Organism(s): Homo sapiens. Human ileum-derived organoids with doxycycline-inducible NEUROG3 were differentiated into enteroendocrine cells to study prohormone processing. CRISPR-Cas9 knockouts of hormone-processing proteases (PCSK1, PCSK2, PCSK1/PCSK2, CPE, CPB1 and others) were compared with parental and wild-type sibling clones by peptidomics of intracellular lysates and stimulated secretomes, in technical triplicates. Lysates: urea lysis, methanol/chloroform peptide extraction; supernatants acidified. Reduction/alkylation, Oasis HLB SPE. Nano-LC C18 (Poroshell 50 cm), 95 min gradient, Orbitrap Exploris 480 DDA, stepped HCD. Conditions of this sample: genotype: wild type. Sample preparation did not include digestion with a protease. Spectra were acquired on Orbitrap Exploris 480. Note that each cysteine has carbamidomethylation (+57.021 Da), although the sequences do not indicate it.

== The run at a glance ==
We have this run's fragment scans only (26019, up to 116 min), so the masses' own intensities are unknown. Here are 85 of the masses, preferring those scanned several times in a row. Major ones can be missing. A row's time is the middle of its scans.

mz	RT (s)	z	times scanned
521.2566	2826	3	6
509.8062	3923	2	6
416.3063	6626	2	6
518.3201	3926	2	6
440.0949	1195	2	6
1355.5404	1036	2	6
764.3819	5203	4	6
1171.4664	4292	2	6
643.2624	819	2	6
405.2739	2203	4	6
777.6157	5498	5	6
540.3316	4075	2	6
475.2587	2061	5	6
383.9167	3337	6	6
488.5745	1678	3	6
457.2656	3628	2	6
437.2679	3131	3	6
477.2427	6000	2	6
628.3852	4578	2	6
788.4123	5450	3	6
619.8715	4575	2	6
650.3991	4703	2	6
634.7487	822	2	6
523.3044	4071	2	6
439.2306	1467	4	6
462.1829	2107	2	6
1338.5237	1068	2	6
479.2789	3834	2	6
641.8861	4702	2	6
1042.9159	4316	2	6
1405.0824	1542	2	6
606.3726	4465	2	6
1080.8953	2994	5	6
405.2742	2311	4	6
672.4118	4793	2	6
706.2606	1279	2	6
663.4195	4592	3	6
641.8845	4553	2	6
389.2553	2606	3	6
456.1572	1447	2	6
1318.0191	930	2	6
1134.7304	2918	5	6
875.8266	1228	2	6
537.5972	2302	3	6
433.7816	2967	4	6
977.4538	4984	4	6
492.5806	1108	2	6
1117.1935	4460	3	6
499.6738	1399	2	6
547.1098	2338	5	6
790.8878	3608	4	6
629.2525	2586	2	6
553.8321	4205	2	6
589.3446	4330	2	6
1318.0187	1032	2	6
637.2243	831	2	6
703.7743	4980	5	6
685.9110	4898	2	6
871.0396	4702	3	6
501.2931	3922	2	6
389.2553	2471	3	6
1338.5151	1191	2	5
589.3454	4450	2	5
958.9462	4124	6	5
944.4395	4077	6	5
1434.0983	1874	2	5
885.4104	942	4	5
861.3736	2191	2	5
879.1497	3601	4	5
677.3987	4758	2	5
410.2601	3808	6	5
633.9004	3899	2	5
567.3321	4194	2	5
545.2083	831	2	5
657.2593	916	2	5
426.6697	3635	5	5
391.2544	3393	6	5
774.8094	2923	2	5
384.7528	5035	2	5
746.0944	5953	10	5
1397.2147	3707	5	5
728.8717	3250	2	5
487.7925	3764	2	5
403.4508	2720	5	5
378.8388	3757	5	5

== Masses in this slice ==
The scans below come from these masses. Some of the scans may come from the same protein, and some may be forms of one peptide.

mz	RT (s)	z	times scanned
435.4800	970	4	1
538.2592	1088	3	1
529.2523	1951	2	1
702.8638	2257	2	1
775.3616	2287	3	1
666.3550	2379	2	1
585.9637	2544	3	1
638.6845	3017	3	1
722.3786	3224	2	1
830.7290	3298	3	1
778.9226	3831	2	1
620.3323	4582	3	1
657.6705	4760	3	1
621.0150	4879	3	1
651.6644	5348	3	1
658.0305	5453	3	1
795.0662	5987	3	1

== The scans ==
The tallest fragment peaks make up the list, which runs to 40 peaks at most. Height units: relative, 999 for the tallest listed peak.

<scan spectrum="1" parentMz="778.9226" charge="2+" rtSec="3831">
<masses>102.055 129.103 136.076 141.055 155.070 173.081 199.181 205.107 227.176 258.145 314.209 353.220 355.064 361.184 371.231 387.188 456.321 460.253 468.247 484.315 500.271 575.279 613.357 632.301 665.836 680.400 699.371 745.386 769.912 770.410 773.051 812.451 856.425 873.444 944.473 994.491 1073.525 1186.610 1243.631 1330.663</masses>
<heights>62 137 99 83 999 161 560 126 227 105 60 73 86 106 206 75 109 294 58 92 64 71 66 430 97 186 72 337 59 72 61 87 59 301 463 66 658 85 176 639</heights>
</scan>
Peptide: LISGIEAQLGDVRAD
Probability correct: 0.99
Explained peaks: 102.055 [imm E], 199.181 [a2], 227.176 [b2], 258.145 [internal ISG], 314.209 [b3], 353.220 [b4-H2O], 361.184 [y3], 371.231 [b4], 387.188 [internal SGIE], 456.321 [a5], 460.253 [y4], 484.315 [b5], 575.279 [y5], 613.357 [b6], 632.301 [y6], 665.836 [y13(2+)], 745.386 [y7], 769.912 [precursor-H2O(2+)], 770.410 [precursor-NH3(2+)], 812.451 [b8], 856.425 [y8-NH3], 873.444 [y8], 944.473 [y9], 1073.525 [y10], 1186.610 [y11], 1243.631 [y12], 1330.663 [y13]

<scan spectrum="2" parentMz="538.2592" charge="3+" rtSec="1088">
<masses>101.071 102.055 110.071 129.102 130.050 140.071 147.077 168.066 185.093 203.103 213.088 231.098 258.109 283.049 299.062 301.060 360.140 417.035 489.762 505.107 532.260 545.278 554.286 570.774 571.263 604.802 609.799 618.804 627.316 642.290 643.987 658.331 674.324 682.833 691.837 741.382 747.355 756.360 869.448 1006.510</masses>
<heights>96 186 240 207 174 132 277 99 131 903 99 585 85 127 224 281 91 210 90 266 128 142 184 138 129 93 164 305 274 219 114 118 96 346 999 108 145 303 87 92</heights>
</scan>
Peptide: TEELNREVAGHTEQ
Probability correct: 0.99
Explained peaks: 101.071 [imm Q], 102.055 [imm E], 110.071 [imm H], 130.050 [y1-NH3], 147.077 [y1], 203.103 [a2], 213.088 [b2-H2O], 231.098 [b2], 258.109 [y2-H2O], 360.140 [b3], 532.260 [precursor-H2O(3+)], 570.774 [y10(2+)], 609.799 [b11-H2O(2+)], 618.804 [b11(2+)], 627.316 [y11(2+)], 642.290 [y6], 682.833 [y12-H2O(2+)], 691.837 [y12(2+)], 747.355 [y13-H2O(2+)], 756.360 [y13(2+)]

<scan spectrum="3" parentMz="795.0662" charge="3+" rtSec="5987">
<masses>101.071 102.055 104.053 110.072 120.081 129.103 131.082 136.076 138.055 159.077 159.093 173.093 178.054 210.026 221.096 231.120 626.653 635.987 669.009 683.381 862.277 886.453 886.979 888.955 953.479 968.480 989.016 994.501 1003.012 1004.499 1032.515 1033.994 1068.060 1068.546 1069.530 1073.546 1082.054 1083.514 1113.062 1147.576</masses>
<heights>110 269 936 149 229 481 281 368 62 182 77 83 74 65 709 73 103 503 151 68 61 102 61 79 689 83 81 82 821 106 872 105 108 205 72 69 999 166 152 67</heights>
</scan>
Peptide: SAPGTDLAKILSDMRSQYEVMA
Probability correct: 0.60
Explained peaks: 101.071 [imm Q], 102.055 [imm E], 104.053 [imm M], 131.082 [a2], 136.076 [imm Y], 159.077 [b2], 221.096 [y2], 231.120 [internal VM], 886.453 [b17(2+)], 1032.515 [b19(2+)], 1073.546 [b20-NH3(2+)], 1082.054 [b20(2+)], 1113.062 [y20(2+)], 1147.576 [b21(2+)]

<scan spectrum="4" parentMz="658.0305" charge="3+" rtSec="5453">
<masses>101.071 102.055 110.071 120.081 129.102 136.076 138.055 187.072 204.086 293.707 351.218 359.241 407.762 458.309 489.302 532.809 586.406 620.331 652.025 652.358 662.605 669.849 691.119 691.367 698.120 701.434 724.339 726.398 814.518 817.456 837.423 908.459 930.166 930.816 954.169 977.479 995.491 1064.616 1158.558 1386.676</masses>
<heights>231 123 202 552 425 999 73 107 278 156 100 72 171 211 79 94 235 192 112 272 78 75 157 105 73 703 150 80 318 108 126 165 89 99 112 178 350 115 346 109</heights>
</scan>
Peptide: (pyro)-QNLNDRLASYLDKVRAL
Probability correct: 0.90
Explained peaks: 101.071 [imm Q], 136.076 [imm Y], 293.707 [y5(2+)], 351.218 [y6(2+)], 359.241 [y3], 407.762 [y7(2+)], 458.309 [y4], 532.809 [y9(2+)], 586.406 [y5], 652.025 [precursor-H2O(3+)], 652.358 [precursor-NH3(3+)], 701.434 [y6], 724.339 [b6], 814.518 [y7], 817.456 [y14(2+)], 837.423 [b7], 908.459 [b8], 977.479 [b9-H2O], 995.491 [b9], 1064.616 [y9], 1158.558 [b10], 1386.676 [b12]

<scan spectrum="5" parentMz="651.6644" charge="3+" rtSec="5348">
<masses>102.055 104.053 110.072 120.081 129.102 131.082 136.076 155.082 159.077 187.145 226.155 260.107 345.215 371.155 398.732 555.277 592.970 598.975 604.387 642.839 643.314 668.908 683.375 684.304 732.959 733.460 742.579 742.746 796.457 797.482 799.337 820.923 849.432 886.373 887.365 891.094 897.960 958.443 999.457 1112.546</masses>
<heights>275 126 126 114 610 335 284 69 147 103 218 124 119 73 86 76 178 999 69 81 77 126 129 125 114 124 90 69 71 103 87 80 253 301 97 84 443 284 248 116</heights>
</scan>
Peptide: SAPGTDLAKILSDMRSQY
Probability correct: 0.90
Explained peaks: 104.053 [imm M], 131.082 [a2], 136.076 [imm Y], 159.077 [b2], 371.155 [internal PGTD], 555.277 [internal PGTDLA], 598.975 [y16(3+)], 684.304 [y5], 799.337 [y6], 820.923 [y14(2+)], 849.432 [y15(2+)], 886.373 [y7], 897.960 [y16(2+)], 999.457 [y8], 1112.546 [y9]

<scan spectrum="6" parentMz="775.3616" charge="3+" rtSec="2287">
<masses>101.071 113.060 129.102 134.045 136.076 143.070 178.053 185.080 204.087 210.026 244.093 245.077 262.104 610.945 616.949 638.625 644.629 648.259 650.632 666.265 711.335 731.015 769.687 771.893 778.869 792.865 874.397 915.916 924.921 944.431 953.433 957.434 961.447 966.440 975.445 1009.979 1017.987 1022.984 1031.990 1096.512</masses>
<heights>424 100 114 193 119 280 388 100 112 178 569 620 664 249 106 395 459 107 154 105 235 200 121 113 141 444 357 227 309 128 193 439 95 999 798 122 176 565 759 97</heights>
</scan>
Peptide: (pyro)-QKQGPGPSRDYSHYYTTIQD
Probability correct: 0.90
Explained peaks: 101.071 [imm Q], 134.045 [y1], 136.076 [imm Y], 244.093 [y2-H2O], 245.077 [y2-NH3], 262.104 [y2], 711.335 [b13(2+)], 769.687 [precursor-NH3(3+)], 792.865 [b14(2+)], 874.397 [b15(2+)], 915.916 [b16-H2O(2+)], 924.921 [b16(2+)], 966.440 [b17-H2O(2+)], 975.445 [b17(2+)], 1022.984 [b18-H2O(2+)], 1031.990 [b18(2+)]

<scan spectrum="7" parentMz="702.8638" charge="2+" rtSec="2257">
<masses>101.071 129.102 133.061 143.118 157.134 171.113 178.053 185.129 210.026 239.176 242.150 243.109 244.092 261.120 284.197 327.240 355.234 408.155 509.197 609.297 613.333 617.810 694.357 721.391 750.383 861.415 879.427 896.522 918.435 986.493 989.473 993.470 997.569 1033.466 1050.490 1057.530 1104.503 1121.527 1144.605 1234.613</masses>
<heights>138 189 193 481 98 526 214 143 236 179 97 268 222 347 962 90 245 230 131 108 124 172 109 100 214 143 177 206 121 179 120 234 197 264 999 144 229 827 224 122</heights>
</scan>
Peptide: GLLAGNEKLTM(ox)QN
Probability correct: 0.99
Explained peaks: 101.071 [imm Q], 133.061 [y1], 143.118 [a2], 157.134 [internal LA-CO], 171.113 [b2], 185.129 [internal LA], 242.150 [internal LAG], 243.109 [y2-H2O], 244.092 [y2-NH3], 261.120 [y2], 284.197 [b3], 327.240 [a4], 355.234 [b4], 408.155 [y3], 609.297 [y11-NH3(2+)], 617.810 [y11(2+)], 750.383 [y6], 861.415 [y7-H2O], 879.427 [y7], 896.522 [b9], 986.493 [y9-CH4SO], 993.470 [y8], 997.569 [b10], 1033.466 [y9-NH3], 1050.490 [y9], 1057.530 [y10-CH4SO], 1104.503 [y10-NH3], 1121.527 [y10], 1144.605 [b11], 1234.613 [y11]

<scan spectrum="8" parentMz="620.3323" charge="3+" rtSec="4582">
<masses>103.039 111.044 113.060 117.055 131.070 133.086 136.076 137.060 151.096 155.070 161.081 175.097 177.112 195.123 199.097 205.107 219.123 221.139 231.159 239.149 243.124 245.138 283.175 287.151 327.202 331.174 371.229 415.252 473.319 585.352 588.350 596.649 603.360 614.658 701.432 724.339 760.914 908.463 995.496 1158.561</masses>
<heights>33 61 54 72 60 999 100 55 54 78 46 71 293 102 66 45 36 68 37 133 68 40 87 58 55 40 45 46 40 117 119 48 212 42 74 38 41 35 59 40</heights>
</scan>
Against scan 4, the neutral mass is about 113.09 Da lighter. Recurring here: that scan's b6, b8, b9 and b10. Moved by the same mass, divided by the ion's charge: that scan's y5 to 473.319 (y4 here), y6 to 588.350 (y5 here), y7 to 701.432 (y6 here), y14(2+) to 760.914 (y13(2+) here).
Peptide: (pyro)-QNLNDRLASYLDKVRA
Probability correct: 0.90
Explained peaks: 136.076 [imm Y], 473.319 [y4], 588.350 [y5], 614.658 [precursor-NH3(3+)], 701.432 [y6], 724.339 [b6], 760.914 [y13(2+)], 908.463 [b8], 995.496 [b9], 1158.561 [b10]

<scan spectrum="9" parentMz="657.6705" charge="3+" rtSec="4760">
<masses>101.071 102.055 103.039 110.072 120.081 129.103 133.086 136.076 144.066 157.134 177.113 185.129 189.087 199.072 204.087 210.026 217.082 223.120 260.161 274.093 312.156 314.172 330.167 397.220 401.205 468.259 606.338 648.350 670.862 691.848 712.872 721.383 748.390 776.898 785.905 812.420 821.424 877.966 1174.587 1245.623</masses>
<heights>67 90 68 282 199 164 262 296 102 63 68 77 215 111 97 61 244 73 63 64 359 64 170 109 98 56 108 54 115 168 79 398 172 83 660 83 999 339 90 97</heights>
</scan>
Peptide: DTLAETEARFGAQLAHIQ
Probability correct: 0.99
Explained peaks: 101.071 [imm Q], 102.055 [imm E], 110.072 [imm H], 120.081 [imm F], 157.134 [internal LA-CO], 185.129 [internal LA], 189.087 [a2], 199.072 [b2-H2O], 217.082 [b2], 260.161 [y2], 312.156 [b3-H2O], 314.172 [internal LAE], 330.167 [b3], 397.220 [y3], 401.205 [b4], 468.259 [y4], 606.338 [y11(2+)], 670.862 [y12(2+)], 712.872 [y13-NH3(2+)], 721.383 [y13(2+)], 776.898 [y14-H2O(2+)], 785.905 [y14(2+)], 812.420 [y15-H2O(2+)], 821.424 [y15(2+)], 877.966 [y16(2+)]

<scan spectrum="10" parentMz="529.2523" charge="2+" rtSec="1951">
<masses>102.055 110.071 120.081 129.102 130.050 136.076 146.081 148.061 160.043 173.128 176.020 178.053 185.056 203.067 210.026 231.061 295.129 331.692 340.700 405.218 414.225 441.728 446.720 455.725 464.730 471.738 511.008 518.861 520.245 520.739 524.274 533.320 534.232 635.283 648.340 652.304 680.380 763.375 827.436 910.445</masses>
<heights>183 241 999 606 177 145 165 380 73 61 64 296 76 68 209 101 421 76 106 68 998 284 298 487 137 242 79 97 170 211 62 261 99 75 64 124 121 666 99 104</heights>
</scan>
Peptide: DDFRTKFE
Probability correct: 0.99
Explained peaks: 102.055 [imm E], 120.081 [imm F], 130.050 [y1-H2O], 148.061 [y1], 203.067 [a2], 231.061 [b2], 295.129 [y2], 405.218 [y3-H2O], 414.225 [y6(2+)], 446.720 [b7-H2O(2+)], 455.725 [b7(2+)], 471.738 [y7(2+)], 520.245 [precursor-H2O(2+)], 520.739 [precursor-NH3(2+)], 524.274 [y4], 533.320 [internal FRTK], 534.232 [b4], 635.283 [b5], 680.380 [y5], 763.375 [b6], 827.436 [y6], 910.445 [b7]

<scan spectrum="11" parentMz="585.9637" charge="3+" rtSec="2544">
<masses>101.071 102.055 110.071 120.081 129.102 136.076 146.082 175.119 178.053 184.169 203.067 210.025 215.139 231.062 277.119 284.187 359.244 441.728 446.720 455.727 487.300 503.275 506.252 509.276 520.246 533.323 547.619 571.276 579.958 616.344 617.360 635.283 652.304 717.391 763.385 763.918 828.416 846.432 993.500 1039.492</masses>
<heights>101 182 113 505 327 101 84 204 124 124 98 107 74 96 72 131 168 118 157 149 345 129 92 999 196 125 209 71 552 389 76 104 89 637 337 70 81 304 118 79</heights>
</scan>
Against scan 10, the neutral mass is about 698.38 Da heavier. Recurring here: scan 10's b2, b5, b6 and b7(2+). Moved by the same mass: scan 10's y1 to 846.432 (y7 here), y2 to 993.500 (y8 here).
Peptide: DDFRTKFETEQALR
Probability correct: 0.99
Explained peaks: 101.071 [imm Q], 102.055 [imm E], 120.081 [imm F], 175.119 [y1], 203.067 [a2], 231.062 [b2], 277.119 [internal FE], 359.244 [y3], 446.720 [b7-H2O(2+)], 455.727 [b7(2+)], 487.300 [y4], 509.276 [y12(3+)], 520.246 [b8(2+)], 533.323 [internal FRTK], 547.619 [y13(3+)], 579.958 [precursor-H2O(3+)], 616.344 [y5], 635.283 [b5], 717.391 [y6], 763.385 [b6], 828.416 [y7-H2O], 846.432 [y7], 993.500 [y8], 1039.492 [b8]

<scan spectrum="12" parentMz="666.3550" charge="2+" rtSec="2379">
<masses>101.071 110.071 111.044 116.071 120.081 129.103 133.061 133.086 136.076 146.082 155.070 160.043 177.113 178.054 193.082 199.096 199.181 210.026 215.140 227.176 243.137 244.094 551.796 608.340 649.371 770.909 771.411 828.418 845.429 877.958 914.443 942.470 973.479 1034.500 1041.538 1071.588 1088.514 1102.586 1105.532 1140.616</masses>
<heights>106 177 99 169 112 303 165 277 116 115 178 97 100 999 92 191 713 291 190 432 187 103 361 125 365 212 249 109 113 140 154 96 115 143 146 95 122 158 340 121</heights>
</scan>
Peptide: LLAGNEKLTMQN
Probability correct: 0.90
Explained peaks: 101.071 [imm Q], 133.061 [y1], 199.181 [a2], 227.176 [b2], 244.094 [y2-NH3], 1034.500 [y9], 1071.588 [b10], 1088.514 [y10-NH3], 1105.532 [y10]

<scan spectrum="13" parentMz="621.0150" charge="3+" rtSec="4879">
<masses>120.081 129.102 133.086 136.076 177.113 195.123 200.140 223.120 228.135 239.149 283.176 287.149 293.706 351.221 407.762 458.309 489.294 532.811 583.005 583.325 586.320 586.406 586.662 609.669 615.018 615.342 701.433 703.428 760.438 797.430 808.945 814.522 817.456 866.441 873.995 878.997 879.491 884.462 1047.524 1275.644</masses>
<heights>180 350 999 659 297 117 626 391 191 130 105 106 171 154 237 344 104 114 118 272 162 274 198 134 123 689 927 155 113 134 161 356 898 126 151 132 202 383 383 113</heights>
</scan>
Against scan 4, this peptide measures about 111.05 Da lighter. The peaks in common include scan 4's y5, y5(2+), y6, y6(2+), y7, y7(2+), y9(2+) and y14(2+). Shifted by that mass: scan 4's b8 to 797.430 (b7 here), b9 to 884.462 (b8 here), b10 to 1047.524 (b9 here), b12 to 1275.644 (b11 here).
Peptide: NLNDRLASYLDKVRAL
Probability correct: 0.99
Explained peaks: 136.076 [imm Y], 200.140 [a2], 228.135 [b2], 293.706 [y5(2+)], 351.221 [y6(2+)], 407.762 [y7(2+)], 458.309 [y4], 489.294 [y8(2+)], 532.811 [y9(2+)], 583.005 [y15(3+)], 586.406 [y5], 615.018 [precursor-H2O(3+)], 615.342 [precursor-NH3(3+)], 701.433 [y6], 760.438 [y13(2+)], 797.430 [b7], 808.945 [y14-NH3(2+)], 814.522 [y7], 817.456 [y14(2+)], 873.995 [y15(2+)], 884.462 [b8], 1047.524 [b9], 1275.644 [b11]

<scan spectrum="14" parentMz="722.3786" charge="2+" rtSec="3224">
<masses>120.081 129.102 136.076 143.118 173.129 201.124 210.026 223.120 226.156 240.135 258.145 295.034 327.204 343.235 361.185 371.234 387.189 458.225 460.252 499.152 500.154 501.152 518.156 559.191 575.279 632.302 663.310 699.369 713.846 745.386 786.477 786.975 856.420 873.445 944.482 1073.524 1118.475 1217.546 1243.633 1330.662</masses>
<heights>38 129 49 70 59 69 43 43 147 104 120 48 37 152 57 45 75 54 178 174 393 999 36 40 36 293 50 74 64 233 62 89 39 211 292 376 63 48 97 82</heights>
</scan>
Compared with scan 1, the neutral mass is about 113.09 Da lighter. Recurring here: that scan's y5, y6, y7, y8, y9, y10, y12 and y13. Moved by the same mass: scan 1's b3 to 201.124 (b2 here), b4 to 258.145 (b3 here), b5 to 371.234 (b4 here), b8 to 699.369 (b7 here).
Peptide: ISGIEAQLGDVRAD
Probability correct: 0.99
Explained peaks: 173.129 [a2], 201.124 [b2], 240.135 [b3-H2O], 258.145 [b3], 343.235 [a4], 361.185 [y3], 371.234 [b4], 387.189 [internal SGIE], 460.252 [y4], 575.279 [y5], 632.302 [y6], 699.369 [b7], 745.386 [y7], 856.420 [y8-NH3], 873.445 [y8], 944.482 [y9], 1073.524 [y10], 1243.633 [y12], 1330.662 [y13]

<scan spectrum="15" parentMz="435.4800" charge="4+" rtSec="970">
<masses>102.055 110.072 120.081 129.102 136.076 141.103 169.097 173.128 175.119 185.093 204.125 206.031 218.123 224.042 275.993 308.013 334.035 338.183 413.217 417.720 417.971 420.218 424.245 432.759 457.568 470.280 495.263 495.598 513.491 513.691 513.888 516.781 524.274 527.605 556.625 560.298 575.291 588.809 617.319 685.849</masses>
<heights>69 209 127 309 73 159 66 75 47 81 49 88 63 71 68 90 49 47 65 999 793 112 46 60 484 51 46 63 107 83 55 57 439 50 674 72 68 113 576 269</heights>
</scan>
Peptide: APSIHGGSGGRGVSVSSAR
Probability correct: 0.99
Explained peaks: 110.072 [imm H], 141.103 [a2], 169.097 [b2], 175.119 [y1], 185.093 [internal PS], 338.183 [internal SIH], 417.720 [y18(4+)], 417.971 [y18(4+)+i], 420.218 [y4], 457.568 [y15(3+)], 495.263 [y16(3+)], 495.598 [y16(3+)+i], 516.781 [y11(2+)], 524.274 [y17(3+)], 556.625 [y18(3+)], 560.298 [y12(2+)], 588.809 [y13(2+)], 617.319 [y14(2+)], 685.849 [y15(2+)]

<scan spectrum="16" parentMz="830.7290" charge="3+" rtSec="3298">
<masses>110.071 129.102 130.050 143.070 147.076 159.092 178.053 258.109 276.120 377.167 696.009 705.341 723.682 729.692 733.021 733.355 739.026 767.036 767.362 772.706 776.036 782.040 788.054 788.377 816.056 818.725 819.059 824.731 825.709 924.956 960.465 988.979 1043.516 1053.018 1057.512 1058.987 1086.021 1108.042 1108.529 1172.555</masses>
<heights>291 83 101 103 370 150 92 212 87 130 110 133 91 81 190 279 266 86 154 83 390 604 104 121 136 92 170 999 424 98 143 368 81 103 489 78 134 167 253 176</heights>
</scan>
Peptide: EAWFTSRTEELNREVAGHTEQ
Probability correct: 0.90
Explained peaks: 110.071 [imm H], 130.050 [y1-NH3], 147.076 [y1], 159.092 [imm W], 258.109 [y2-H2O], 276.120 [y2], 377.167 [y3], 824.731 [precursor-H2O(3+)], 924.956 [b15(2+)], 960.465 [b16(2+)], 988.979 [b17(2+)], 1043.516 [y18-H2O(2+)], 1057.512 [b18(2+)], 1108.042 [b19(2+)], 1172.555 [b20(2+)]

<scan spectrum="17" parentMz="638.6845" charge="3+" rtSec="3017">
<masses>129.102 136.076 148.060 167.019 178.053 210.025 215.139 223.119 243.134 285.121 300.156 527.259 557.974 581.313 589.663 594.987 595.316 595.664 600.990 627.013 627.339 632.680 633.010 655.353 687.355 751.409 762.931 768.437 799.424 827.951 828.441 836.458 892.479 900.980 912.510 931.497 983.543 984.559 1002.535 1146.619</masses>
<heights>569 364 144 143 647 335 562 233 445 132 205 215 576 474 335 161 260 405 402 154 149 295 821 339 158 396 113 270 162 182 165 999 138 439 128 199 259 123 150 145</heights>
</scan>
Peptide: IEGLKEELAYLKKNHE
Probability correct: 0.99
Explained peaks: 136.076 [imm Y], 148.060 [y1], 215.139 [a2], 243.134 [b2], 285.121 [y2], 300.156 [b3], 527.259 [y4], 557.974 [y14(3+)], 600.990 [y15(3+)], 632.680 [precursor-H2O(3+)], 633.010 [precursor-NH3(3+)], 655.353 [y5], 687.355 [y11(2+)], 751.409 [y12(2+)], 768.437 [y6], 799.424 [b7], 827.951 [y14-NH3(2+)], 836.458 [y14(2+)], 892.479 [y15-NH3(2+)], 900.980 [y15(2+)], 912.510 [b8], 931.497 [y7], 983.543 [b9], 1002.535 [y8], 1146.619 [b10]

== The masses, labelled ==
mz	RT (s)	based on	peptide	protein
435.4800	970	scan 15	APSIHGGSGGRGVSVSSAR	KRT19 (or a close relative)
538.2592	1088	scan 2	TEELNREVAGHTEQ	KRT19 (or a close relative)
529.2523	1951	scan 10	DDFRTKFE	KRT19 (or a close relative)
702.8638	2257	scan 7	GLLAGNEKLTM(ox)QN	KRT19 (or a close relative)
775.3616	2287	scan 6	(pyro)-QKQGPGPSRDYSHYYTTIQD	KRT19 (or a close relative)
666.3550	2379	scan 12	LLAGNEKLTMQN	KRT19 (or a close relative)
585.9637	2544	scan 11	DDFRTKFETEQALR	KRT19 (or a close relative)
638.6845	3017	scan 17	IEGLKEELAYLKKNHE	KRT19 (or a close relative)
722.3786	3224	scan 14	ISGIEAQLGDVRAD	KRT19 (or a close relative)
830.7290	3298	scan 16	EAWFTSRTEELNREVAGHTEQ	KRT19 (or a close relative)
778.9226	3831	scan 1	LISGIEAQLGDVRAD	KRT19 (or a close relative)
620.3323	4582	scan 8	(pyro)-QNLNDRLASYLDKVRA	KRT19 (or a close relative)
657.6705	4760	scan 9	DTLAETEARFGAQLAHIQ	KRT19 (or a close relative)
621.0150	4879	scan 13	NLNDRLASYLDKVRAL	KRT19 (or a close relative)
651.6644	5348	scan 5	SAPGTDLAKILSDMRSQY	KRT19 (or a close relative)
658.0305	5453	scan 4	(pyro)-QNLNDRLASYLDKVRAL	KRT19 (or a close relative)
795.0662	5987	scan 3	SAPGTDLAKILSDMRSQYEVMA (uncertain)	KRT19 (or a close relative), if the peptide is right

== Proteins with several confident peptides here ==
- Scans 1, 2, 4, 5, 6, 7, 8, 9, 10, 11, 12, 13, 14, 15, 16 and 17: 16 peptides of Keratin, type I cytoskeletal 19 (KRT19, P08727). These scans cover residues 33-51, 74-101, 117-136, 163-176, 204-219, 239-256, 268-288, 322-339 and 341-355 of its 400 residues. 5 of the peptides could also come from a close relative. Scan 3 may belong here too.